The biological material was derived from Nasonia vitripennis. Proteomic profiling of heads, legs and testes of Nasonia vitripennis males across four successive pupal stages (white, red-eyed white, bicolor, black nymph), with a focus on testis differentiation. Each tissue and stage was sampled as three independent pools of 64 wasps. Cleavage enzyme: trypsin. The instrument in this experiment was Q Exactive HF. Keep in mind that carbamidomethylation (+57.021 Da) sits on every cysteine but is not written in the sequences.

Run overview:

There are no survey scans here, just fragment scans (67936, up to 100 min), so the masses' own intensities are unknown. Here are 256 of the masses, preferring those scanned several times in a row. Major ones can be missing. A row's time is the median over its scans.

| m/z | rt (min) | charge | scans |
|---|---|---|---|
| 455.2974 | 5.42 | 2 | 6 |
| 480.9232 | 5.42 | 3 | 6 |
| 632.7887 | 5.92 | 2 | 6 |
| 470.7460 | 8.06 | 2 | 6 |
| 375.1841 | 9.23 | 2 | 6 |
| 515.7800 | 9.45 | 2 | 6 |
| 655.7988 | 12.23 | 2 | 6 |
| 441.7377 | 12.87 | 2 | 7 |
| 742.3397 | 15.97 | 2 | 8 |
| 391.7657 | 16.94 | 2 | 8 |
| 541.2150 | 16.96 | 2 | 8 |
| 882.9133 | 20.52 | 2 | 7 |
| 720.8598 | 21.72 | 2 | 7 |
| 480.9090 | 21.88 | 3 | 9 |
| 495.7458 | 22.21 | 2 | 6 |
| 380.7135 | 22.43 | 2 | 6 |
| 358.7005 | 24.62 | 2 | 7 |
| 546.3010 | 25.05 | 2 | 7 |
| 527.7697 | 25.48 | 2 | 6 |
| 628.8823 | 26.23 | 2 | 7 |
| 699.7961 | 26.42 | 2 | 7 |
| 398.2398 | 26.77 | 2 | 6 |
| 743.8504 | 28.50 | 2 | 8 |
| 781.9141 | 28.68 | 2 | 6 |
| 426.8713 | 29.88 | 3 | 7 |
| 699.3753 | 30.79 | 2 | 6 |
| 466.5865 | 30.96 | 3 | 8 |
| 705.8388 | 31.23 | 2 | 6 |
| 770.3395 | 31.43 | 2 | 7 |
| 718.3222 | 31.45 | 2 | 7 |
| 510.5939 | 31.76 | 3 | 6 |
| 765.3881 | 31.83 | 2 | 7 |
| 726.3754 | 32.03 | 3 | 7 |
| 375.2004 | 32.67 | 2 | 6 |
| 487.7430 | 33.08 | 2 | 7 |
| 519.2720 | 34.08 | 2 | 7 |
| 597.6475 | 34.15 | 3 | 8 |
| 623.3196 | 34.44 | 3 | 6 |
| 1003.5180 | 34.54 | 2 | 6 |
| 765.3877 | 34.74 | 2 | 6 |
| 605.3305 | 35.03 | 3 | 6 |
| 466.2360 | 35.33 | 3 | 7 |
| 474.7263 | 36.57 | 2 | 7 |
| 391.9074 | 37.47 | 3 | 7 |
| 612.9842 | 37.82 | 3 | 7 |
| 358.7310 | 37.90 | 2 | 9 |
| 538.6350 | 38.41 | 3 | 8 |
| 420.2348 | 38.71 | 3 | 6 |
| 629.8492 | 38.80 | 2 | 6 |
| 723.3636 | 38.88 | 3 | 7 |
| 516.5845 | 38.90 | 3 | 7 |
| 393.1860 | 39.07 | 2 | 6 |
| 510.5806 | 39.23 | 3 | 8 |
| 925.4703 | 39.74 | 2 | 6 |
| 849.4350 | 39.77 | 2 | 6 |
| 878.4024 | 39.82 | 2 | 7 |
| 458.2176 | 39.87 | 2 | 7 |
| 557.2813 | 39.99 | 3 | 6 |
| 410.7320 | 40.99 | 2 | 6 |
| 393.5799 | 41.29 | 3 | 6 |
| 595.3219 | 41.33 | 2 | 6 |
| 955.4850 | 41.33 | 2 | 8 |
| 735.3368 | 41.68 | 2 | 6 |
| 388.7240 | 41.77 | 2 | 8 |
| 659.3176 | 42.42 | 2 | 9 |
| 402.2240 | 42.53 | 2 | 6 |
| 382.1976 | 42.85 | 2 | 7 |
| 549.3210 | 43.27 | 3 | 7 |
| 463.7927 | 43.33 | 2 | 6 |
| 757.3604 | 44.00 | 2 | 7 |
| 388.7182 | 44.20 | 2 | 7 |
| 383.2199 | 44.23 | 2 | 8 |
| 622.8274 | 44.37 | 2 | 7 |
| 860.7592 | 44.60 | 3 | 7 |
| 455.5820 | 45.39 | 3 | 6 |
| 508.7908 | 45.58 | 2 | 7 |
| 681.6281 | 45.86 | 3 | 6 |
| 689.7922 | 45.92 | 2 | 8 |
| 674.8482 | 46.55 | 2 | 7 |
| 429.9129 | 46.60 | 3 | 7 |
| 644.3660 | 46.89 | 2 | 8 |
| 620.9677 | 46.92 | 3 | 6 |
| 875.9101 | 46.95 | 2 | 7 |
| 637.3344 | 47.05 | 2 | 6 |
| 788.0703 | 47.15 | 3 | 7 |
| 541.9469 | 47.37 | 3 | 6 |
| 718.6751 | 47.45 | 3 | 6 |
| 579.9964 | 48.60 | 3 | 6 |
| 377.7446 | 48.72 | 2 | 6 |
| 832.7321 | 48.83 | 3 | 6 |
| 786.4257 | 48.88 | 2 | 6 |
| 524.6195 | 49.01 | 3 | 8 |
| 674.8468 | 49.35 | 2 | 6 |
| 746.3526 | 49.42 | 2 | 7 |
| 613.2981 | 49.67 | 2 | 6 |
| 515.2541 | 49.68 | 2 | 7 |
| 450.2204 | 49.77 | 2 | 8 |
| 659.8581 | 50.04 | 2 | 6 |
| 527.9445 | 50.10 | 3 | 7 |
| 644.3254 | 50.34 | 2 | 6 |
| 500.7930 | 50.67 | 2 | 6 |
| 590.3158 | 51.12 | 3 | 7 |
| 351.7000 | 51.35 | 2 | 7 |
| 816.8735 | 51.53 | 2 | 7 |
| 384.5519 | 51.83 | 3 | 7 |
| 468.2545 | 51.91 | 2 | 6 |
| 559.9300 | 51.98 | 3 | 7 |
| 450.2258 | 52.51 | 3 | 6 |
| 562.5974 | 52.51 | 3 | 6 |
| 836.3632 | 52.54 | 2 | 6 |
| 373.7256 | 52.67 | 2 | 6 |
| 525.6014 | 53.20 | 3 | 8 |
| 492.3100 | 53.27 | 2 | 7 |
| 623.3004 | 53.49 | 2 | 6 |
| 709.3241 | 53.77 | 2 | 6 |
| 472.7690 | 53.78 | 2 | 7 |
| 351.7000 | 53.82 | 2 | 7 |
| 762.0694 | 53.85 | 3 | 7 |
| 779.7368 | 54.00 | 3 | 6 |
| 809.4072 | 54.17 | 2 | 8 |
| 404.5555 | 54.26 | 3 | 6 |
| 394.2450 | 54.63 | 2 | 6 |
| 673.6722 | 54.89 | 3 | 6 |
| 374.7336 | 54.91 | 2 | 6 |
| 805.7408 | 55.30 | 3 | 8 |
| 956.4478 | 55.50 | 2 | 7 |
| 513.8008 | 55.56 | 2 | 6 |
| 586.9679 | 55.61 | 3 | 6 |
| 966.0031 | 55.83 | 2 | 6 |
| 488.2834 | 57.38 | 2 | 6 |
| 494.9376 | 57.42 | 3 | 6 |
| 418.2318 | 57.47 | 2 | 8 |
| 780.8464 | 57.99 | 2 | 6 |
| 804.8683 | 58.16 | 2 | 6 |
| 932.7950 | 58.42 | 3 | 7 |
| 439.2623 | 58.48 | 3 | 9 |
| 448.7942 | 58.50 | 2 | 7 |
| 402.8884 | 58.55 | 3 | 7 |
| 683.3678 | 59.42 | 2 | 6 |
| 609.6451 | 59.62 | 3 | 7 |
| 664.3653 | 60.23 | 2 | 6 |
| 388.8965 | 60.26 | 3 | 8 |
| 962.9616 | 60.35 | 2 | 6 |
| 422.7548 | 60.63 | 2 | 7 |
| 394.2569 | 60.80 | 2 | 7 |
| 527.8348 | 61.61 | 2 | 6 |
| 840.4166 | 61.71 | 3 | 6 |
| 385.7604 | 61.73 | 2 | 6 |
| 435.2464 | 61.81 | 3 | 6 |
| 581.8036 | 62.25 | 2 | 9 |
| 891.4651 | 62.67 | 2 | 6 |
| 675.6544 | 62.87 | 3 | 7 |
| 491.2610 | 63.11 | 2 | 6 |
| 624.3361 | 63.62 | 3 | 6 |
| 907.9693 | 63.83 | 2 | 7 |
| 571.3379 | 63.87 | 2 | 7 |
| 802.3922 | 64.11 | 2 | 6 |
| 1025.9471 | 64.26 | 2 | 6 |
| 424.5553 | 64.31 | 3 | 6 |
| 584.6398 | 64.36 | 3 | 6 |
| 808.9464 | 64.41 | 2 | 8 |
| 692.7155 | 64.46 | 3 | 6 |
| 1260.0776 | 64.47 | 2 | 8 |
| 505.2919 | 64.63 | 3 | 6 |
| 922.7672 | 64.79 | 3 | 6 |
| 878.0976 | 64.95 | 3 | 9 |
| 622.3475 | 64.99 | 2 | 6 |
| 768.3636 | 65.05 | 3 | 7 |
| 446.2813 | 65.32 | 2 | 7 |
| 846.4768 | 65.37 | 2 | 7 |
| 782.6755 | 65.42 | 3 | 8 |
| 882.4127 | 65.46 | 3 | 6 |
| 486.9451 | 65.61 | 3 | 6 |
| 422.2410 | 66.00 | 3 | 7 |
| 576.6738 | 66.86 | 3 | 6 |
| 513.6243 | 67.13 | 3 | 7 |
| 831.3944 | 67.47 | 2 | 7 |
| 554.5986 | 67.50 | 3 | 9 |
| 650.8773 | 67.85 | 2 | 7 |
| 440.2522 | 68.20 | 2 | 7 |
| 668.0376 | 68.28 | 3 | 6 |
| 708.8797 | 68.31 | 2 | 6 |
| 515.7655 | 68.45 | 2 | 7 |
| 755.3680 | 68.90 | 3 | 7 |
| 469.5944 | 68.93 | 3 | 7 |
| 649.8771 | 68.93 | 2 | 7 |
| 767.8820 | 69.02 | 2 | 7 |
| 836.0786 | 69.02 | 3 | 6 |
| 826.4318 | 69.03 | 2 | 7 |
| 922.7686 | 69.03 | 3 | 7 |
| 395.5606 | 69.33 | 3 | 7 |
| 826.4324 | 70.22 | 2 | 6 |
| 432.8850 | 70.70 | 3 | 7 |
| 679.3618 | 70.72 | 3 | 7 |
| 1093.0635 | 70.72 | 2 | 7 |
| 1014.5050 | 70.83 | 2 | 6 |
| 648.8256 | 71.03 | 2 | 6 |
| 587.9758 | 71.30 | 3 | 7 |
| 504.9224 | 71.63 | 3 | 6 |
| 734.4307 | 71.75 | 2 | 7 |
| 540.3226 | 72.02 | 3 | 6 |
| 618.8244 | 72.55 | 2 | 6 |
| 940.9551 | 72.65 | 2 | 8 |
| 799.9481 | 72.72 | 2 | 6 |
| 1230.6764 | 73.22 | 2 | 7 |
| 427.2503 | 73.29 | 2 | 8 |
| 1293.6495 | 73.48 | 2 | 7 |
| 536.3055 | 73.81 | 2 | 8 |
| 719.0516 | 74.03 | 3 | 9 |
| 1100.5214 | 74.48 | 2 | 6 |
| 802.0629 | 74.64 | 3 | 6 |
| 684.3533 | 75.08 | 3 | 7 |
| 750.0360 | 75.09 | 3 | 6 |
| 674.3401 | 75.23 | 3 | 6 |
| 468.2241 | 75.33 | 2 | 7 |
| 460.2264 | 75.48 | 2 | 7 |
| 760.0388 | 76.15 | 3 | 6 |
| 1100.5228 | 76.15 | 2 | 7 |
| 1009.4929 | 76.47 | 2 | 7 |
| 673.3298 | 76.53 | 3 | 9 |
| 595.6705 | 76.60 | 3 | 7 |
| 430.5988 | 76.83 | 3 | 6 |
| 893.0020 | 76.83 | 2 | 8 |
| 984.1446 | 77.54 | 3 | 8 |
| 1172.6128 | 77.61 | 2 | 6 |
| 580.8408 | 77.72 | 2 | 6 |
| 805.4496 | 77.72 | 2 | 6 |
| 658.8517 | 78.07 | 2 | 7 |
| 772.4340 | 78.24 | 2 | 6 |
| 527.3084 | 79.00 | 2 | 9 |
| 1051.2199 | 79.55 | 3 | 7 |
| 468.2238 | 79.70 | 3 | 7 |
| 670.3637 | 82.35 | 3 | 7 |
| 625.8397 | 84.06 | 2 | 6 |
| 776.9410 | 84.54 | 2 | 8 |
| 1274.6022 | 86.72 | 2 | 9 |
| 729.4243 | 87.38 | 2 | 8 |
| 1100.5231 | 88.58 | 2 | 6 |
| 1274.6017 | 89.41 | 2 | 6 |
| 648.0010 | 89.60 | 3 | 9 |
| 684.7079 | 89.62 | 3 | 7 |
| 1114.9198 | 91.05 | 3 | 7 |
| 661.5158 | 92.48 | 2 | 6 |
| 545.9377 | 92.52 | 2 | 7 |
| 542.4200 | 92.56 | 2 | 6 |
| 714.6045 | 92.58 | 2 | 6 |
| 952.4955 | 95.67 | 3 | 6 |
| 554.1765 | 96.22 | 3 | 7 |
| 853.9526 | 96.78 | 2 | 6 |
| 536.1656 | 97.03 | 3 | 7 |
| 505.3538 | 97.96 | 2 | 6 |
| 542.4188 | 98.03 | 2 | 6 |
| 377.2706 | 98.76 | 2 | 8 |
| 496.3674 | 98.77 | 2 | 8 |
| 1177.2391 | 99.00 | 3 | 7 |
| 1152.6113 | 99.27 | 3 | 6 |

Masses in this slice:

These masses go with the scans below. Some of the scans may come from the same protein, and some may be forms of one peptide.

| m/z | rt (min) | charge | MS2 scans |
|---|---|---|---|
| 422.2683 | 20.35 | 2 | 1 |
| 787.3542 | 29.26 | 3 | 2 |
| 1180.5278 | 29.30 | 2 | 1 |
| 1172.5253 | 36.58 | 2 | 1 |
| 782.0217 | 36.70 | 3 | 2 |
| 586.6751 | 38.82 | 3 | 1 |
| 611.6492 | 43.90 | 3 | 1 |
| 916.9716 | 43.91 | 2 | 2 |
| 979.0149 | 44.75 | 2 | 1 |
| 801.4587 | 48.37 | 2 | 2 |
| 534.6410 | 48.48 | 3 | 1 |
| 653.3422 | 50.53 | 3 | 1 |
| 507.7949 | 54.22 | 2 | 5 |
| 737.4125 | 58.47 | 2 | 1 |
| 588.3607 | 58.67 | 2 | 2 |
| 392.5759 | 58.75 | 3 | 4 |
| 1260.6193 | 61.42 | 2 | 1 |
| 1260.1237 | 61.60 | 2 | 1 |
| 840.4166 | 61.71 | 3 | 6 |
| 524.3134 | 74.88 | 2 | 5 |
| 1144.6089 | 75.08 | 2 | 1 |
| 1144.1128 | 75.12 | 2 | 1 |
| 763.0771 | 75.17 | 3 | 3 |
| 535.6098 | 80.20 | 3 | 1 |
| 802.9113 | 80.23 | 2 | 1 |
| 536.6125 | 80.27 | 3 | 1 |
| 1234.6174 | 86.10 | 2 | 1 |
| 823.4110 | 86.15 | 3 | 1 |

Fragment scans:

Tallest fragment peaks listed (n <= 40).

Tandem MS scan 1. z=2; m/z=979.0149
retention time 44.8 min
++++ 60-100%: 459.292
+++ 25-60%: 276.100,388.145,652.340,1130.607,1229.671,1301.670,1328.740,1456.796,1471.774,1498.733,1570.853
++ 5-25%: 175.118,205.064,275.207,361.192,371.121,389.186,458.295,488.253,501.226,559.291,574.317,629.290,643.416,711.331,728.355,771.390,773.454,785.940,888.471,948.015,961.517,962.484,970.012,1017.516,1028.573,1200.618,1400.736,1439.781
Identified fragments: 275.21 y2, 459.29 y4, 574.32 y5, 773.45 y7, 888.47 y8, 1017.52 y9, 1130.61 y10, 1229.67 y11, 1328.74 y12, 1456.80 y13, 388.15 b4, 501.23 b5, 629.29 b6, 728.36 b7, 1498.73 b14, 1439.78 y13-NH3, 371.12 b4-NH3, 711.33 b7-NH3, 970.01 precursor-H2O++
ID: SNGEIQVVLEDAKDPSKK
Conf.: 99%
Competing matches: none

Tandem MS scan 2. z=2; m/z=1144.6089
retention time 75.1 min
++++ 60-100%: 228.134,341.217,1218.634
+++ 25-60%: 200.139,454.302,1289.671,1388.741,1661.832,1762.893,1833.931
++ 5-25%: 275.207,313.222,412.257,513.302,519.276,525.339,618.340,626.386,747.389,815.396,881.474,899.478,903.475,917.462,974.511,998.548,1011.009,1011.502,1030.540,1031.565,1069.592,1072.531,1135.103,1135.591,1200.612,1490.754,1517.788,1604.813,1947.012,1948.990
Identified fragments: 275.21 y2, 519.28 y4, 618.34 y5, 747.39 y6, 903.48 y8, 974.51 y9, 1218.63 y11, 1289.67 y12, 1388.74 y13, 1517.79 y14, 1604.81 y15, 1661.83 y16, 1762.89 y17, 1833.93 y18, 917.46 y18++, 1947.01 y19, 1030.54 y20++, 228.13 b2, 341.22 b3, 454.30 b4, 525.34 b5, 626.39 b6, 899.48 b9, 998.55 b10, 1069.59 b11, 1200.61 y11-H2O, 881.47 b9-H2O, 200.14 a2, 313.22 a3, 1135.10 precursor-H2O++, 1135.59 precursor-NH3++
ID: NILIATGSEVAPFAGVEVDEKK selected as M+1
Conf.: 99%
Competing matches: none

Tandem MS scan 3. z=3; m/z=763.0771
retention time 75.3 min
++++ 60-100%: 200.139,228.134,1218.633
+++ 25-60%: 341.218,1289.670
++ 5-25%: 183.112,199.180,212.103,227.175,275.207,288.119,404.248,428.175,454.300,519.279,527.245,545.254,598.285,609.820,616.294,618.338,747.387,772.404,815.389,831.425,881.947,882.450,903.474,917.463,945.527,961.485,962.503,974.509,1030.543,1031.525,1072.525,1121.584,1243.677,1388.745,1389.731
Identified fragments: 275.21 y2, 404.25 y3, 519.28 y4, 618.34 y5, 747.39 y6, 903.47 y8, 974.51 y9, 1121.58 y10, 1218.63 y11, 609.82 y11++, 1289.67 y12, 1388.75 y13, 831.43 y16++, 881.95 y17++, 917.46 y18++, 1030.54 y20++, 228.13 b2, 341.22 b3, 454.30 b4, 882.45 b9-NH3, 200.14 a2, 199.18 int IL-CO, 227.18 int IL
ID: NILIATGSEVAPFAGVEVDEKK
Conf.: 99%
Competing matches: none

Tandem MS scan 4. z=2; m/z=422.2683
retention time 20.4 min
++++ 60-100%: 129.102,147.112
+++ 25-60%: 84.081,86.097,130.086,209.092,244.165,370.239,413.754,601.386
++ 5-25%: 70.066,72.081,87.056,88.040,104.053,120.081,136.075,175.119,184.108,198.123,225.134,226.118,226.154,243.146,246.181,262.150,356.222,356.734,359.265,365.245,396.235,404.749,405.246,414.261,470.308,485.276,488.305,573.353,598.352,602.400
Identified fragments: 147.11 y1, 246.18 y2, 359.27 y3, 488.31 y4, 601.39 y5, 365.25 y6++, 243.15 b2, 356.22 b3, 485.28 b4, 598.35 b5, 129.10 y1-H2O, 130.09 y1-NH3, 356.73 y6-NH3++, 225.13 b2-H2O, 226.12 b2-NH3, 87.06 a1, 413.75 precursor-NH3++, 72.08 imm V, 84.08 imm K-NH3, 86.10 imm L/I
ID: NKIELVK
Conf.: 99%
Competing matches: none

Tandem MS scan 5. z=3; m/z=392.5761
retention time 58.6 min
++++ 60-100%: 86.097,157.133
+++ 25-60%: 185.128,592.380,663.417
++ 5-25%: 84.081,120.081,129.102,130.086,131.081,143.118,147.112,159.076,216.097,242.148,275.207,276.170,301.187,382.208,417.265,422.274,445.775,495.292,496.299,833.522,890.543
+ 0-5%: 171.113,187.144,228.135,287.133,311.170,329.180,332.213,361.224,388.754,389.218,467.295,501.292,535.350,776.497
Identified fragments: 147.11 y1, 275.21 y2, 422.27 y3, 592.38 y5, 663.42 y6, 332.21 y6++, 776.50 y7, 388.75 y7++, 833.52 y8, 417.27 y8++, 890.54 y9, 445.78 y9++, 496.30 y10++, 185.13 b2, 129.10 y1-H2O, 130.09 y1-NH3, 382.21 b5-H2O, 495.29 b6-H2O, 157.13 a2, 131.08 int TG-CO, 143.12 int GI-CO, 159.08 int TG, 171.11 int GI, 216.10 int TGG, 228.14 int GGI, 242.15 int GIA, 276.17 int FK, 329.18 int LTGG, 389.22 int AGLF, 84.08 imm K-NH3, 86.10 imm L/I, 120.08 imm F
ID: ALTGGIAGLFKK
Conf.: 99%
Competing matches: none

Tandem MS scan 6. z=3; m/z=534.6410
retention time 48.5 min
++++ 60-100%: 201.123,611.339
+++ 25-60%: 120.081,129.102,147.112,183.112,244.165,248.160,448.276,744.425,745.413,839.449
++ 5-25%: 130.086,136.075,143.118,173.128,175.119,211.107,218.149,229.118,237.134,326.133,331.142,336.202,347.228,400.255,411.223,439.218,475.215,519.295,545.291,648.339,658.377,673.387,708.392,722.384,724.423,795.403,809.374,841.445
Identified fragments: 147.11 y1, 244.17 y2, 545.29 y5, 658.38 y6, 745.41 y7, 673.39 b7, 744.43 b8, 129.10 y1-H2O, 130.09 y1-NH3
ID: KIVSSTGALSLDSVPK
Conf.: 90%
Competing matches: none
Likely also present: VHVTQEDFEMAVAK, charge 3, m/z 535.26; its peaks: 218.15 y2, 237.13 b2, 336.20 b3, 519.30 y5, 648.34 y6, 795.40 y7, 809.37 b7

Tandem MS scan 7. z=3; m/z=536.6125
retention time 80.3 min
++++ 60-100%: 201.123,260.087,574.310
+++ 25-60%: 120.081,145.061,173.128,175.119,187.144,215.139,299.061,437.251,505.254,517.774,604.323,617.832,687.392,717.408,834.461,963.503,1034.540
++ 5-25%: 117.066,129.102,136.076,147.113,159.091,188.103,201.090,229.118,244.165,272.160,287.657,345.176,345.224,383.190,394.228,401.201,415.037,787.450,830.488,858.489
Identified fragments: 175.12 y1, 345.22 y3, 505.25 y4, 604.32 y5, 717.41 y6, 830.49 y7, 401.20 b4, 383.19 b4-H2O
ID: ETVACDVLLVCIGR selected as M+3
Conf.: 90%
Competing matches: none
Likely also present: SGDISLAEFIHYVR, charge 3, m/z 536.28; its peaks: 145.06 b2, 260.09 b3, 437.25 y3, 574.31 y4, 687.39 y5, 834.46 y6, 963.50 y7, 1034.54 y8

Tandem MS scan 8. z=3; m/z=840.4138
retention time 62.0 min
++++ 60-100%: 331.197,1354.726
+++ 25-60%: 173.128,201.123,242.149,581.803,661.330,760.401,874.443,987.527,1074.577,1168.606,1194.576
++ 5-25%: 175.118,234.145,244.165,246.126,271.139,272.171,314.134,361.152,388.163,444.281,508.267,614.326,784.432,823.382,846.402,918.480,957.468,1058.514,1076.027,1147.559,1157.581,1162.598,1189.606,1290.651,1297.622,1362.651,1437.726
Identified fragments: 234.15 y2, 331.20 y3, 444.28 y4, 661.33 y6, 760.40 y7, 874.44 y8, 987.53 y9, 1147.56 y10, 1362.65 y13, 201.12 b2, 361.15 b3, 846.40 b7, 1157.58 b10, 173.13 a2, 271.14 int NVG, 314.13 int DPT, 388.16 int CLN
ID: TVCIEKDPTLGGTCLNVGCIPSK
Conf.: 99%
Competing matches: none

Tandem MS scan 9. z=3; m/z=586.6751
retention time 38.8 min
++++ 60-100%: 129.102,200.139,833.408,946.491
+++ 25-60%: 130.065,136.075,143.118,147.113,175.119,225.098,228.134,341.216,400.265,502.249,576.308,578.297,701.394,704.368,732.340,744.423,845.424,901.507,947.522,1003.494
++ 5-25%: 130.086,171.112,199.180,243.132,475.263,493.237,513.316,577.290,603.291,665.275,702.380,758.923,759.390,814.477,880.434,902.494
Against scan 6, this peptide measures about 156.10 Da heavier. The peaks in common include that scan's b8. Moved by the same mass: that scan's y2 to 400.27 (y3 here), y5 to 701.39 (y6 here), y6 to 814.48 (y7 here), y7 to 901.51 (y8 here).
Identified fragments: 175.12 y1, 400.27 y3, 701.39 y6, 814.48 y7, 901.51 y8, 758.92 y15++, 744.42 b8
ID: KIVSSTGALSLDSVPKR
Conf.: 90%
Competing matches: none
Likely also present: NLLEQTGGVSR, charge 2, m/z 587.32; its peaks: 228.13 b2, 341.22 b3, 475.26 y5, 576.31 y6, 704.37 y7, 833.41 y8, 946.49 y9

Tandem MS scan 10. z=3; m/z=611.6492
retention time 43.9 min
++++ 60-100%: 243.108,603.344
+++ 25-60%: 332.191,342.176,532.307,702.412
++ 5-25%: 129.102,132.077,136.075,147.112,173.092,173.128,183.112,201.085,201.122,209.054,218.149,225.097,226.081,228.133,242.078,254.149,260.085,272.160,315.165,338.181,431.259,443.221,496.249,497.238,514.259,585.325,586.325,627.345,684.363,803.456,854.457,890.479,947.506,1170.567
Identified fragments: 147.11 y1, 218.15 y2, 332.19 y3, 431.26 y4, 532.31 y5, 603.34 y6, 702.41 y7, 803.46 y8, 890.48 y9, 947.51 y10, 243.11 b2, 342.18 b3, 443.22 b4, 514.26 b5, 627.35 b6, 684.36 b7, 129.10 y1-H2O, 201.12 y2-NH3, 315.17 y3-NH3, 585.33 y6-H2O, 586.33 y6-NH3, 225.10 b2-H2O, 226.08 b2-NH3, 496.25 b5-H2O, 497.24 b5-NH3, 173.09 int TA, 228.13 int QV, 242.08 int GSD-H2O, 254.15 int VTA-H2O, 260.09 int GSD, 272.16 int VTA
ID: NQVTALGSDGSTVATVNAK
Conf.: 99%
Competing matches: none

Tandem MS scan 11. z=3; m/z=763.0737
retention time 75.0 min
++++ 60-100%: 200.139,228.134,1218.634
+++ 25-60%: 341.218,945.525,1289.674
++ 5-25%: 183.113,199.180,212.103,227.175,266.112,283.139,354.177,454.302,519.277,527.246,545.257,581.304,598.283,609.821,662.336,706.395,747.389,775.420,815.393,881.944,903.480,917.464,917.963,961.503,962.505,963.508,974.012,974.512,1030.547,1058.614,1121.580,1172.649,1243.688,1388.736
Same precursor as scan 3 and at about the same time. Recurring here: scan 3's y10, y11, y11++, y12, y13, y17++, y18++ and y20++.
Identified fragments: 519.28 y4, 747.39 y6, 903.48 y8, 974.51 y9, 1121.58 y10, 1218.63 y11, 609.82 y11++, 1289.67 y12, 1388.74 y13, 881.94 y17++, 917.46 y18++, 974.01 y19++, 1030.55 y20++, 228.13 b2, 341.22 b3, 454.30 b4, 200.14 a2, 199.18 int IL-CO, 227.18 int IL, 917.96 y18++ M+1
ID: NILIATGSEVAPFAGVEVDEKK
Conf.: 90%
Competing matches: none
Likely also present: NPAANLGLIAEEVSK, charge 2, m/z 763.41; its peaks: 212.10 b2, 283.14 b3, 354.18 b4, 581.30 b6, 662.34 y6, 775.42 y7, 945.53 y9, 1058.61 y10, 1172.65 y11, 1243.69 y12

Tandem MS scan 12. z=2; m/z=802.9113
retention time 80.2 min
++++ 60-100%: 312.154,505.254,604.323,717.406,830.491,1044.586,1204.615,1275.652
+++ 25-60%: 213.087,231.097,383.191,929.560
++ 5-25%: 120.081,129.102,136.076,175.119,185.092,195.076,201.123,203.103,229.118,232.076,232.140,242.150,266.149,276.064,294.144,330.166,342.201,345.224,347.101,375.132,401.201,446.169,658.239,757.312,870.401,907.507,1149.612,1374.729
Identified fragments: 175.12 y1, 232.14 y2, 345.22 y3, 505.25 y4, 604.32 y5, 717.41 y6, 830.49 y7, 929.56 y8, 1044.59 y9, 1204.62 y10, 1275.65 y11, 1374.73 y12, 231.10 b2, 330.17 b3, 401.20 b4, 213.09 b2-H2O, 312.15 b3-H2O, 383.19 b4-H2O, 757.31 b7-H2O, 870.40 b8-H2O, 203.10 a2, 201.12 int TV, 232.08 int AC, 276.06 int CD, 347.10 int ACD, 375.13 int CDV, 446.17 int VACD
ID: ETVACDVLLVCIGR
Conf.: 99%
Competing matches: none

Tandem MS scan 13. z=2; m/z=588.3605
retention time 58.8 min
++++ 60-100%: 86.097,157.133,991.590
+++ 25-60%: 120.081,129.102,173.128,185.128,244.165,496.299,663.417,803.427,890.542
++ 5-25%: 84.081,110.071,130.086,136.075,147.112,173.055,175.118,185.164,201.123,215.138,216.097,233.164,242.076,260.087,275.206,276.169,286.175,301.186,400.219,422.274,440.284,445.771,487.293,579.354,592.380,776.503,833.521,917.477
Same neutral mass as scan 5, in a different charge state and at about the same time. Shared peaks include scan 5's y3, y5, y6, y7, y8, y9, y9++ and y10++.
Identified fragments: 147.11 y1, 275.21 y2, 422.27 y3, 592.38 y5, 663.42 y6, 776.50 y7, 833.52 y8, 890.54 y9, 445.77 y9++, 991.59 y10, 496.30 y10++, 185.13 b2, 286.18 b3, 400.22 b5, 129.10 y1-H2O, 130.09 y1-NH3, 487.29 y10-H2O++, 157.13 a2, 579.35 precursor-H2O++, 215.14 int LT, 216.10 int TGG, 276.17 int FK, 84.08 imm K-NH3, 86.10 imm L/I, 120.08 imm F
ID: ALTGGIAGLFKK
Conf.: 99%
Competing matches: none

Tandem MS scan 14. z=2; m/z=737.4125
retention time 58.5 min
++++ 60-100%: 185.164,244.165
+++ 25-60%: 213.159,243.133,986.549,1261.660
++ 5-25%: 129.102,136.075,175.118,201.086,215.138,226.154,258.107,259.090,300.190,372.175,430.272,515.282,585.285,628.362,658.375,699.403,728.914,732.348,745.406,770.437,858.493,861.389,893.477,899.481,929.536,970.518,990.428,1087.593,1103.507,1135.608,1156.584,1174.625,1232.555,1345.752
Relative to scan 6, the neutral mass is about 128.09 Da lighter. Recurring here: scan 6's y2, y6 and y7.
Identified fragments: 244.17 y2, 658.38 y6, 745.41 y7, 858.49 y8, 986.55 y10, 1087.59 y11, 1174.63 y12, 1261.66 y13, 213.16 b2, 300.19 b3, 929.54 b10, 129.10 y1-H2O, 226.15 y2-H2O, 185.16 a2
ID: IVSSTGALSLDSVPK
Conf.: 99%
Competing matches: none
Likely also present: KEKEPAEELDAAEAALAAEPK, charge 3, m/z 737.38; its peaks: 515.28 b4, 628.36 y6, 699.40 y7, 770.44 y8, 899.48 y9, 970.52 y10, 1156.58 y12

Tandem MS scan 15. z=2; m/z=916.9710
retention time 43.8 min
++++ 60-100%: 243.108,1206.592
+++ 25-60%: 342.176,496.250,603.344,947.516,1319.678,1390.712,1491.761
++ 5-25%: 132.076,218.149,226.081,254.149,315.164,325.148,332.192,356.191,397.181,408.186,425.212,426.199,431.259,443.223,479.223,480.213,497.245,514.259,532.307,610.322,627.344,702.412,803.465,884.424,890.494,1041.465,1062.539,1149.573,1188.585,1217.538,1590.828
Same neutral mass as scan 10, in a different charge state and at about the same time. The peaks in common include that scan's y3, y4, y5, y6, y7, y8, y9 and y10.
Identified fragments: 218.15 y2, 332.19 y3, 431.26 y4, 532.31 y5, 603.34 y6, 702.41 y7, 803.47 y8, 890.49 y9, 947.52 y10, 1062.54 y11, 1149.57 y12, 1206.59 y13, 1319.68 y14, 1390.71 y15, 1491.76 y16, 1590.83 y17, 243.11 b2, 342.18 b3, 443.22 b4, 514.26 b5, 627.34 b6, 315.16 y3-NH3, 1188.59 y13-H2O, 226.08 b2-NH3, 325.15 b3-NH3, 425.21 b4-H2O, 426.20 b4-NH3, 496.25 b5-H2O, 610.32 b6-NH3
ID: NQVTALGSDGSTVATVNAK
Conf.: 99%
Competing matches: none

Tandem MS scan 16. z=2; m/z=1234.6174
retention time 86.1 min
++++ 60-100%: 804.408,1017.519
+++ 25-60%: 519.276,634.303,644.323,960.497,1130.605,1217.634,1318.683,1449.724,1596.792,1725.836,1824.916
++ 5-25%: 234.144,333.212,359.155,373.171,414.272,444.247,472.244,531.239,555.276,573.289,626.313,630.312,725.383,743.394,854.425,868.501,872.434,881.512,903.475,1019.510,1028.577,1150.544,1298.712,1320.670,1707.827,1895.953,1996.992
Identified fragments: 234.14 y2, 333.21 y3, 519.28 y5, 634.30 y6, 804.41 y8, 903.48 y9, 960.50 y10, 1017.52 y11, 1130.61 y12, 1217.63 y13, 1318.68 y14, 1449.72 y15, 1596.79 y16, 1725.84 y17, 1824.92 y18, 1895.95 y19, 1996.99 y20, 373.17 b4, 472.24 b5, 573.29 b6, 644.32 b7, 743.39 b8, 872.43 b9, 1019.51 b10, 1150.54 b11, 444.25 y4-H2O, 1707.83 y17-H2O, 555.28 b6-H2O, 626.31 b7-H2O, 725.38 b8-H2O, 854.43 b9-H2O, 359.16 int GSDV
ID: LGSDVTAVEFMTSIGGVGIDGEVSK
Conf.: 99%
Competing matches: none

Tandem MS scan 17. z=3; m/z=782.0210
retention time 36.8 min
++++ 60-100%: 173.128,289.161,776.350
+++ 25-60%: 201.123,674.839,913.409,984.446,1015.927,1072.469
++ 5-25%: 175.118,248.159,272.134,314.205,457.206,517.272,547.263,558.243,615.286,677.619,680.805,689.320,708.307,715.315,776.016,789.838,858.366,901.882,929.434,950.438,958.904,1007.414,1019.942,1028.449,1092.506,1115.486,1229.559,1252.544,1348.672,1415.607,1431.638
Identified fragments: 175.12 y1, 289.16 y2, 517.27 y4, 689.32 y6, 776.35 y7, 913.41 y8, 457.21 y8++, 984.45 y9, 1115.49 y10, 558.24 y10++, 1252.54 y11, 1415.61 y12, 708.31 y12++, 789.84 y13++, 858.37 y14++, 901.88 y15++, 958.90 y16++, 1015.93 y17++, 677.62 y17+++, 1072.47 y18++, 715.32 y18+++, 201.12 b2, 314.21 b3, 1092.51 b9, 1229.56 b10, 615.29 b10++, 680.81 b11++, 1431.64 b12, 1028.45 b18++, 272.13 y2-NH3, 1007.41 y17-NH3++, 1019.94 b18-NH3++, 173.13 a2, 776.02 precursor-H2O+++
ID: SLLNNSHYYHMAHSGDLDNR
Conf.: 99%
Competing matches: none

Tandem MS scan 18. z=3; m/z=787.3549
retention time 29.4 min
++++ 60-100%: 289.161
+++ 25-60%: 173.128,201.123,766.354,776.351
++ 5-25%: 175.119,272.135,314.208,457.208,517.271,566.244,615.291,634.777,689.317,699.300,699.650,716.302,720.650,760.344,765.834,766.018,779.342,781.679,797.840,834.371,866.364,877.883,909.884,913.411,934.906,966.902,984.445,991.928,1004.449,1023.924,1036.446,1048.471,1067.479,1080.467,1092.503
Against scan 17, the neutral mass is about 16.00 Da heavier. Recurring here: scan 17's y1, y2, y4, y6, y7, y8, y8++ and y9. Moved by the same mass, divided by the ion's charge: that scan's b18++ to 1036.45, y10++ to 566.24, y12++ to 716.30, y13++ to 797.84, y14++ to 866.36.
Identified fragments: 175.12 y1, 289.16 y2, 517.27 y4, 689.32 y6, 776.35 y7, 913.41 y8, 457.21 y8++, 984.45 y9, 566.24 y10++, 634.78 y11++, 716.30 y12++, 797.84 y13++, 866.36 y14++, 909.88 y15++, 966.90 y16++, 1023.92 y17++, 1080.47 y18++, 720.65 y18+++, 201.12 b2, 314.21 b3, 1092.50 b9, 615.29 b10++, 1036.45 b18++, 272.14 y2-NH3, 1067.48 y10-CH4SO, 765.83 y13-CH4SO++, 834.37 y14-CH4SO++, 877.88 y15-CH4SO++, 934.91 y16-CH4SO++, 991.93 y17-CH4SO++, 1048.47 y18-CH4SO++, 173.13 a2, 766.02 precursor-CH4SO+++, 781.68 precursor-NH3+++, 766.35 precursor-CH4SO+++ M+1
ID: SLLNNSHYYHM(+15.99)AHSGDLDNR
Conf.: 99%
Competing matches: none

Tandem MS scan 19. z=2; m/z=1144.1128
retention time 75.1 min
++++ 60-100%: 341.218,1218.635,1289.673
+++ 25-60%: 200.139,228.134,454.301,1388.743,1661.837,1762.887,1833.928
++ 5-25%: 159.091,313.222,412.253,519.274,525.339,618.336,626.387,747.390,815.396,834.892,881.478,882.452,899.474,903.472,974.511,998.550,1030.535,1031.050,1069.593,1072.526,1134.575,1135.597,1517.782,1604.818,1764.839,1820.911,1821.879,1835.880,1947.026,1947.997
Same neutral mass as scan 3, at another charge and at about the same time. Recurring here: that scan's y5, y6, y8, y9, y11, y12, y13 and y20++.
Identified fragments: 519.27 y4, 618.34 y5, 747.39 y6, 903.47 y8, 974.51 y9, 1218.64 y11, 1289.67 y12, 1388.74 y13, 1517.78 y14, 1604.82 y15, 1661.84 y16, 1762.89 y17, 1833.93 y18, 1947.03 y19, 1030.54 y20++, 228.13 b2, 341.22 b3, 454.30 b4, 525.34 b5, 626.39 b6, 899.47 b9, 998.55 b10, 1069.59 b11, 881.48 b9-H2O, 882.45 b9-NH3, 200.14 a2, 313.22 a3, 1135.60 precursor-NH3++
ID: NILIATGSEVAPFAGVEVDEKK
Conf.: 99%
Competing matches: none

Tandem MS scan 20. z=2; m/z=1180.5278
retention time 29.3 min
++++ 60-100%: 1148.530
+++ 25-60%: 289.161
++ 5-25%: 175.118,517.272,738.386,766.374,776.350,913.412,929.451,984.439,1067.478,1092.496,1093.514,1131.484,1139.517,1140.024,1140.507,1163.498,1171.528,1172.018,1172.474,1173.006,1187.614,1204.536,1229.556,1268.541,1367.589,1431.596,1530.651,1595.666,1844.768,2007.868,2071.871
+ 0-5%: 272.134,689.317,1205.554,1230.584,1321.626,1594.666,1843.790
The same neutral mass as scan 18, in a different charge state and at about the same time. Recurring here: scan 18's b9, y1, y2, y4, y6, y7, y8 and y9.
Identified fragments: 175.12 y1, 289.16 y2, 517.27 y4, 689.32 y6, 776.35 y7, 913.41 y8, 984.44 y9, 1131.48 y10, 1268.54 y11, 1431.60 y12, 1594.67 y13, 766.37 b7, 929.45 b8, 1092.50 b9, 1229.56 b10, 1843.79 b16, 2071.87 b18, 272.13 y2-NH3, 1067.48 y10-CH4SO, 1204.54 y11-CH4SO, 738.39 a7, 1148.53 precursor-CH4SO++, 1171.53 precursor-H2O++, 1172.02 precursor-NH3++, 1595.67 y13 M+1
ID: SLLNNSHYYHM(+15.99)AHSGDLDNR
Conf.: 99%
Competing matches: none

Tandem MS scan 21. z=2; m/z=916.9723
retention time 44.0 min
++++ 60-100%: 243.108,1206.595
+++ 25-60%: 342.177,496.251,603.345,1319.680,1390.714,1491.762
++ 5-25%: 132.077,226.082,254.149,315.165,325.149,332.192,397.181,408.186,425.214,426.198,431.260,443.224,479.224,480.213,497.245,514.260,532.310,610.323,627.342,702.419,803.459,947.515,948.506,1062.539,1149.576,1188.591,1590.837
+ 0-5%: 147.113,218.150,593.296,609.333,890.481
The same precursor as scan 15 and at about the same time. Shared peaks include that scan's y10, y11, y12, y13, y14, y15, y16 and y17.
Identified fragments: 147.11 y1, 218.15 y2, 332.19 y3, 431.26 y4, 532.31 y5, 603.35 y6, 702.42 y7, 803.46 y8, 947.52 y10, 1062.54 y11, 1149.58 y12, 1206.60 y13, 1319.68 y14, 1390.71 y15, 1491.76 y16, 1590.84 y17, 243.11 b2, 342.18 b3, 443.22 b4, 514.26 b5, 627.34 b6, 315.17 y3-NH3, 1188.59 y13-H2O, 226.08 b2-NH3, 325.15 b3-NH3, 425.21 b4-H2O, 426.20 b4-NH3, 496.25 b5-H2O, 609.33 b6-H2O, 610.32 b6-NH3
ID: NQVTALGSDGSTVATVNAK
Conf.: 99%
Competing matches: none

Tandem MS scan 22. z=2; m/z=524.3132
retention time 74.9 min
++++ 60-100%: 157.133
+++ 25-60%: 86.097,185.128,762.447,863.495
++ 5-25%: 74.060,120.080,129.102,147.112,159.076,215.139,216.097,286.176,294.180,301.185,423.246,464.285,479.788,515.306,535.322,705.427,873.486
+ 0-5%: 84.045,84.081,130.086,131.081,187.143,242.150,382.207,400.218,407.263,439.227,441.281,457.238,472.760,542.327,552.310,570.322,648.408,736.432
Compared with scan 13, the neutral mass is about 128.09 Da lighter. Shared peaks include that scan's b2, b3, b5 and y1. Shifted by that mass: scan 13's y3 to 294.18 (y2 here), y5 to 464.29 (y4 here), y6 to 535.32 (y5 here), y7 to 648.41 (y6 here), y8 to 705.43 (y7 here).
Identified fragments: 147.11 y1, 294.18 y2, 407.26 y3, 464.29 y4, 535.32 y5, 648.41 y6, 705.43 y7, 762.45 y8, 863.50 y9, 185.13 b2, 286.18 b3, 400.22 b5, 129.10 y1-H2O, 130.09 y1-NH3, 423.25 y9-H2O++, 479.79 y10-H2O++, 382.21 b5-H2O, 736.43 b9-H2O, 157.13 a2, 515.31 precursor-H2O++, 131.08 int TG-CO, 159.08 int TG, 187.14 int LT-CO, 215.14 int LT, 216.10 int TGG, 242.15 int GIA, 74.06 imm T, 84.08 imm K-NH3, 86.10 imm L/I, 120.08 imm F
ID: ALTGGIAGLFK
Conf.: 99%
Competing matches: none

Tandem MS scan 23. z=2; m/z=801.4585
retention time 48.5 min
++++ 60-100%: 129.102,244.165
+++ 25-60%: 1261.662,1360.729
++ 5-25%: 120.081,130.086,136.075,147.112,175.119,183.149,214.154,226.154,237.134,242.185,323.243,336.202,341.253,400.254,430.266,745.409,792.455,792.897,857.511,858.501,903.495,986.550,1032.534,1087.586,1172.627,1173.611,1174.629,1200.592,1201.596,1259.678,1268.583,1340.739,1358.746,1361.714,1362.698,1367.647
The same neutral mass as scan 6, at another charge and at about the same time. Shared peaks include that scan's y1, y2 and y7.
Identified fragments: 147.11 y1, 244.17 y2, 430.27 y4, 745.41 y7, 858.50 y8, 986.55 y10, 1087.59 y11, 1174.63 y12, 1261.66 y13, 1360.73 y14, 242.19 b2, 341.25 b3, 857.51 b9, 1259.68 b13, 1358.75 b14, 129.10 y1-H2O, 130.09 y1-NH3, 226.15 y2-H2O, 323.24 b3-H2O, 1340.74 b14-H2O, 792.46 precursor-H2O++
ID: KIVSSTGALSLDSVPK
Conf.: 99%
Competing matches: none

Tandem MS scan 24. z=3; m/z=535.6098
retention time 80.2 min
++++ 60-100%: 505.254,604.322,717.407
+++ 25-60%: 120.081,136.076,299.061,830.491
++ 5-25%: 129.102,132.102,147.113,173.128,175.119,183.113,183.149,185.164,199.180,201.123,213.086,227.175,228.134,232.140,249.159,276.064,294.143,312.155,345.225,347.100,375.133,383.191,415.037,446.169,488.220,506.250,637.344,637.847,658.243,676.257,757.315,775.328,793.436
The same neutral mass as scan 12, at another charge and at about the same time. Recurring here: scan 12's y1, y2, y3, y4, y5, y6 and y7.
Identified fragments: 175.12 y1, 232.14 y2, 345.23 y3, 505.25 y4, 604.32 y5, 717.41 y6, 830.49 y7, 676.26 b6, 775.33 b7, 213.09 b2-H2O, 312.16 b3-H2O, 383.19 b4-H2O, 658.24 b6-H2O, 757.32 b7-H2O, 173.13 int TV-CO, 183.11 int TV-H2O, 199.18 int LL-CO, 201.12 int TV, 227.18 int LL, 276.06 int CD, 347.10 int ACD, 375.13 int CDV, 446.17 int VACD, 488.22 int CDVL
ID: ETVACDVLLVCIGR
Conf.: 99%
Competing matches: none

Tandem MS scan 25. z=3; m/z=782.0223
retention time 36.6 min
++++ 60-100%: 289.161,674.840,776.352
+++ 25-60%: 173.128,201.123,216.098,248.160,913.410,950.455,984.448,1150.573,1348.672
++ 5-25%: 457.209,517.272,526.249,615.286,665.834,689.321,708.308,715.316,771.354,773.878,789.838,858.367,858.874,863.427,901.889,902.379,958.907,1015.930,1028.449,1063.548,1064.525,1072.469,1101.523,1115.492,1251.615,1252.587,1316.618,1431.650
The same precursor as scan 17 and at about the same time. The peaks in common include that scan's y12++, y13++, y14++, y15++, y16++, y17++, y18++ and y18+++.
Identified fragments: 289.16 y2, 517.27 y4, 689.32 y6, 776.35 y7, 913.41 y8, 457.21 y8++, 984.45 y9, 1115.49 y10, 708.31 y12++, 789.84 y13++, 858.37 y14++, 901.89 y15++, 958.91 y16++, 1015.93 y17++, 1072.47 y18++, 715.32 y18+++, 201.12 b2, 615.29 b10++, 1431.65 b12, 1028.45 b18++, 173.13 a2, 858.87 y14++ M+1
ID: SLLNNSHYYHMAHSGDLDNR
Conf.: 99%
Competing matches: none
Likely also present: TNPTSLSSHLYDTK, charge 2, m/z 782.39; its peaks: 216.10 b2, 248.16 y2, 526.25 y4, 863.43 y7, 950.46 y8, 1150.57 y10, 1251.62 y11, 1316.62 b12, 1348.67 y12

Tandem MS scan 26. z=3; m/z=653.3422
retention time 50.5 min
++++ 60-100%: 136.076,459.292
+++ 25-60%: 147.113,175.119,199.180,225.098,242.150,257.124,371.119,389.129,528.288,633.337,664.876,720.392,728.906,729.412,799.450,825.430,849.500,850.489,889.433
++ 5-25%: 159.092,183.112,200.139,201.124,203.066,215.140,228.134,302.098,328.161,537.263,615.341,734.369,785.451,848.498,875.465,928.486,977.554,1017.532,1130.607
Relative to scan 1, this peptide measures about 0.99 Da heavier. The peaks in common include scan 1's y4, y9 and y10. Shifted by that mass: scan 1's b4 to 389.13.
Identified fragments: 147.11 y1, 459.29 y4, 1017.53 y9, 1130.61 y10, 615.34 y11++, 664.88 y12++, 728.91 y13++, 785.45 y14++, 203.07 b2, 389.13 b4, 720.39 y13-NH3++, 371.12 b4-H2O, 302.10 int N(+0.98)GE, 729.41 y13++ M+1
ID: SN(+0.98)GEIQVVLEDAKDPSKK
Conf.: 98%
Competing matches: none

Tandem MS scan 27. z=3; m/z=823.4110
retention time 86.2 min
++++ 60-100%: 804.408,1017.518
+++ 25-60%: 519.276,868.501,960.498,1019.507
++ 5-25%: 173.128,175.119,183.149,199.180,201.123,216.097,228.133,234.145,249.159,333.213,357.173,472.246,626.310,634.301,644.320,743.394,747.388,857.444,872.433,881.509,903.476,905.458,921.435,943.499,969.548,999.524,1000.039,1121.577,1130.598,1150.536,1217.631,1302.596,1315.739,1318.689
Same neutral mass as scan 16, at another charge and at about the same time. The peaks in common include scan 16's y6, y8, y9, y10, y11, y12, y13 and y14.
Identified fragments: 234.15 y2, 333.21 y3, 519.28 y5, 634.30 y6, 747.39 y7, 804.41 y8, 903.48 y9, 960.50 y10, 1017.52 y11, 1130.60 y12, 1217.63 y13, 1318.69 y14, 472.25 b5, 644.32 b7, 743.39 b8, 872.43 b9, 1019.51 b10, 1150.54 b11, 999.52 y11-H2O, 626.31 b7-H2O, 173.13 int VT-CO, 201.12 int VT, 228.13 int IGG
ID: LGSDVTAVEFMTSIGGVGIDGEVSK
Conf.: 99%
Competing matches: none

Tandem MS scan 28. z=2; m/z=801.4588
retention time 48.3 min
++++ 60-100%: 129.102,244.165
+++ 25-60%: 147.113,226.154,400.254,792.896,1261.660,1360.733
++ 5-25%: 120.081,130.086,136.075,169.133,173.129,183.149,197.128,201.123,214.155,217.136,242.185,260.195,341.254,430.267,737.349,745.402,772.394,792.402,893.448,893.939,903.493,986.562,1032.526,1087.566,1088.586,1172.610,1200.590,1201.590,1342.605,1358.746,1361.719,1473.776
Same precursor as scan 23 and at about the same time. Shared peaks include scan 23's b3, b14, y1, y2, y4, y7, y13 and y14.
Identified fragments: 147.11 y1, 244.17 y2, 430.27 y4, 745.40 y7, 1261.66 y13, 1360.73 y14, 242.19 b2, 341.25 b3, 1358.75 b14, 129.10 y1-H2O, 130.09 y1-NH3, 226.15 y2-H2O
ID: KIVSSTGALSLDSVPK
Conf.: 90%
Competing matches: none

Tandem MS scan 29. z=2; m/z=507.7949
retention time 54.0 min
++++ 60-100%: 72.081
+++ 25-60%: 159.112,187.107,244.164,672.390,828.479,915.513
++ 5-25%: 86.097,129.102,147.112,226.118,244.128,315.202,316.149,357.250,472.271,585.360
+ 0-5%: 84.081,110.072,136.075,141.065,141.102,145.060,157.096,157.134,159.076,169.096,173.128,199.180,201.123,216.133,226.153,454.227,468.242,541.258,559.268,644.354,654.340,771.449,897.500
Identified fragments: 147.11 y1, 244.16 y2, 357.25 y3, 472.27 y4, 585.36 y5, 672.39 y6, 771.45 y7, 828.48 y8, 915.51 y9, 187.11 b2, 244.13 b3, 129.10 y1-H2O, 226.15 y2-H2O, 897.50 y9-H2O, 169.10 b2-H2O, 226.12 b3-H2O, 159.11 a2, 216.13 a3, 145.06 int SG, 157.10 int GV, 173.13 int SL-CO, 201.12 int SL, 316.15 int SLD, 72.08 imm V, 84.08 imm K-NH3, 86.10 imm L/I
ID: VSGVSLDLPK
Conf.: 99%
Competing matches: none

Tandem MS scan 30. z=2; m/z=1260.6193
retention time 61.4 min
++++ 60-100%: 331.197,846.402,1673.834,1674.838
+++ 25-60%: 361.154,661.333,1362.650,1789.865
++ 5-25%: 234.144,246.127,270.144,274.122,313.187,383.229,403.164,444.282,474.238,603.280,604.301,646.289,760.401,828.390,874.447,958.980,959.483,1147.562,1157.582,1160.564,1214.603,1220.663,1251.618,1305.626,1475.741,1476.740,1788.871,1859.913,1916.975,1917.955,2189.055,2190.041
Identified fragments: 234.14 y2, 331.20 y3, 444.28 y4, 661.33 y6, 760.40 y7, 874.45 y8, 1147.56 y10, 1305.63 y12, 1362.65 y13, 1475.74 y14, 1673.83 y16, 1788.87 y17, 1916.98 y18, 958.98 y18++, 361.15 b3, 474.24 b4, 603.28 b5, 846.40 b7, 1157.58 b10, 1214.60 b11, 2189.06 b20, 313.19 y3-H2O, 828.39 b7-H2O, 1251.62 precursor-NH3++, 246.13 int CI-CO, 274.12 int CI, 403.16 int CIE, 959.48 y18++ M+1, 1476.74 y14 M+1, 1674.84 y16 M+1, 1789.87 y17 M+1, 2190.04 b20 M+1
ID: TVCIEKDPTLGGTCLNVGCIPSK selected as M+1
Conf.: 99%
Competing matches: none

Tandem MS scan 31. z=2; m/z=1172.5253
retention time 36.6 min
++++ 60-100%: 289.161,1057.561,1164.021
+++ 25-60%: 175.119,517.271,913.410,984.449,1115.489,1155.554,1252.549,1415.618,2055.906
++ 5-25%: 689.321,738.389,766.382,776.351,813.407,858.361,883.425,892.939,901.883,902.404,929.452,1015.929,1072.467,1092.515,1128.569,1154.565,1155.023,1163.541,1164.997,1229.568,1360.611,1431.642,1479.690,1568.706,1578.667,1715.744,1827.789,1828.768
The same neutral mass as scan 17, at another charge and at about the same time. The peaks in common include scan 17's y9, y10, y11, y12, y14++, y15++, y17++ and y18++.
Identified fragments: 175.12 y1, 289.16 y2, 517.27 y4, 689.32 y6, 776.35 y7, 913.41 y8, 984.45 y9, 1115.49 y10, 1252.55 y11, 1415.62 y12, 1578.67 y13, 1715.74 y14, 858.36 y14++, 901.88 y15++, 1015.93 y17++, 1072.47 y18++, 766.38 b7, 929.45 b8, 1092.52 b9, 1229.57 b10, 1360.61 b11, 1431.64 b12, 1568.71 b13, 1827.79 b16, 2055.91 b18, 738.39 a7, 1164.02 precursor-NH3++
ID: SLLNNSHYYHMAHSGDLDNR
Conf.: 99%
Competing matches: none

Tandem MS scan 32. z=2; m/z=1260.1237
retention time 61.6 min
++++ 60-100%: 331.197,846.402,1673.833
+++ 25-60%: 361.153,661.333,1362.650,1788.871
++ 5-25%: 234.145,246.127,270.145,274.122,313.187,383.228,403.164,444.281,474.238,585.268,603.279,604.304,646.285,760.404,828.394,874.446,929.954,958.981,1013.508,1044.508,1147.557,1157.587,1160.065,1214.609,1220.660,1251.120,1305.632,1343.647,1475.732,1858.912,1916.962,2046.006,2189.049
The same neutral mass as scan 8, at another charge and at about the same time. Recurring here: that scan's y2, y3, y4, y6, y7, y8, y10 and y13.
Identified fragments: 234.15 y2, 331.20 y3, 444.28 y4, 661.33 y6, 760.40 y7, 874.45 y8, 1147.56 y10, 1305.63 y12, 1362.65 y13, 1475.73 y14, 1673.83 y16, 1788.87 y17, 1916.96 y18, 958.98 y18++, 2046.01 y19, 1160.07 y21++, 361.15 b3, 474.24 b4, 603.28 b5, 846.40 b7, 1044.51 b9, 1157.59 b10, 1214.61 b11, 1858.91 b17, 929.95 b17++, 2189.05 b20, 313.19 y3-H2O, 585.27 b5-H2O, 828.39 b7-H2O, 1251.12 precursor-H2O++, 246.13 int CI-CO, 274.12 int CI, 403.16 int CIE
ID: TVCIEKDPTLGGTCLNVGCIPSK
Conf.: 99%
Competing matches: none

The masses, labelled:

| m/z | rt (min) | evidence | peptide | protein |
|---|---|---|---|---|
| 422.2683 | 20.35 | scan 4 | NKIELVK | Dihydrolipoyl dehydrogenase (A0A7M7G3F1) |
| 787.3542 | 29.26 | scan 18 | SLLNNSHYYHM(+15.99)AHSGDLDNR | Dihydrolipoyl dehydrogenase (A0A7M7G3F1) |
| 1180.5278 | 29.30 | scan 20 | SLLNNSHYYHM(+15.99)AHSGDLDNR | Dihydrolipoyl dehydrogenase (A0A7M7G3F1) |
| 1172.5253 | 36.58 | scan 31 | SLLNNSHYYHMAHSGDLDNR | Dihydrolipoyl dehydrogenase (A0A7M7G3F1) |
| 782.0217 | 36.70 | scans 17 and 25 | SLLNNSHYYHMAHSGDLDNR | Dihydrolipoyl dehydrogenase (A0A7M7G3F1) |
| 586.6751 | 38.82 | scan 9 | KIVSSTGALSLDSVPKR | Dihydrolipoyl dehydrogenase (A0A7M7G3F1) |
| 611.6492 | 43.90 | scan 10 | NQVTALGSDGSTVATVNAK | Dihydrolipoyl dehydrogenase (A0A7M7G3F1) |
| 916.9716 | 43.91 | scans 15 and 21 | NQVTALGSDGSTVATVNAK | Dihydrolipoyl dehydrogenase (A0A7M7G3F1) |
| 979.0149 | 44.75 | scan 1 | SNGEIQVVLEDAKDPSKK | Dihydrolipoyl dehydrogenase (A0A7M7G3F1) |
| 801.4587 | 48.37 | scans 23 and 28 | KIVSSTGALSLDSVPK | Dihydrolipoyl dehydrogenase (A0A7M7G3F1) |
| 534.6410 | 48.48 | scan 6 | KIVSSTGALSLDSVPK | Dihydrolipoyl dehydrogenase (A0A7M7G3F1) |
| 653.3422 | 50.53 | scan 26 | SN(+0.98)GEIQVVLEDAKDPSKK | Dihydrolipoyl dehydrogenase (A0A7M7G3F1) |
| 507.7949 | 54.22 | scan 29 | VSGVSLDLPK | Dihydrolipoyl dehydrogenase (A0A7M7G3F1) |
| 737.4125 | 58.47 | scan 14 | IVSSTGALSLDSVPK | Dihydrolipoyl dehydrogenase (A0A7M7G3F1) |
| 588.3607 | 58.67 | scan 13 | ALTGGIAGLFKK | Dihydrolipoyl dehydrogenase (A0A7M7G3F1) |
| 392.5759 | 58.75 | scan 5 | ALTGGIAGLFKK | Dihydrolipoyl dehydrogenase (A0A7M7G3F1) |
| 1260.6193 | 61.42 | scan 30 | TVCIEKDPTLGGTCLNVGCIPSK selected as M+1 | Dihydrolipoyl dehydrogenase (A0A7M7G3F1) |
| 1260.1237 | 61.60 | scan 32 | TVCIEKDPTLGGTCLNVGCIPSK | Dihydrolipoyl dehydrogenase (A0A7M7G3F1) |
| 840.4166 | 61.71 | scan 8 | TVCIEKDPTLGGTCLNVGCIPSK | Dihydrolipoyl dehydrogenase (A0A7M7G3F1) |
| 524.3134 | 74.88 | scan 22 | ALTGGIAGLFK | Dihydrolipoyl dehydrogenase (A0A7M7G3F1) |
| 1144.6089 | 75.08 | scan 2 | NILIATGSEVAPFAGVEVDEKK selected as M+1 | Dihydrolipoyl dehydrogenase (A0A7M7G3F1) |
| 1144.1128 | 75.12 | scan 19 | NILIATGSEVAPFAGVEVDEKK | Dihydrolipoyl dehydrogenase (A0A7M7G3F1) |
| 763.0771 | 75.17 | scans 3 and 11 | NILIATGSEVAPFAGVEVDEKK | Dihydrolipoyl dehydrogenase (A0A7M7G3F1) |
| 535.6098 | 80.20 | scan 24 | ETVACDVLLVCIGR | Dihydrolipoyl dehydrogenase (A0A7M7G3F1) |
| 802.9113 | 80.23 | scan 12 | ETVACDVLLVCIGR | Dihydrolipoyl dehydrogenase (A0A7M7G3F1) |
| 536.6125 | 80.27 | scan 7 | ETVACDVLLVCIGR selected as M+3 | Dihydrolipoyl dehydrogenase (A0A7M7G3F1) |
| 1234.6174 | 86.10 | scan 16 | LGSDVTAVEFMTSIGGVGIDGEVSK | Dihydrolipoyl dehydrogenase (A0A7M7G3F1) |
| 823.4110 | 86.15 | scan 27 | LGSDVTAVEFMTSIGGVGIDGEVSK | Dihydrolipoyl dehydrogenase (A0A7M7G3F1) |

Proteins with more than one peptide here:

- Scans 1, 2, 3, 4, 5, 6, 7, 8, 9, 10, 11, 12, 13, 14, 15, 16, 17, 18, 19, 20, 21, 22, 23, 24, 25, 26, 27, 28, 29, 30, 31 and 32: 14 peptides of Dihydrolipoyl dehydrogenase (A0A7M7G3F1). These scans cover residues 65-107, 111-120, 131-149, 158-214, 234-258 and 283-314 of its 508 residues.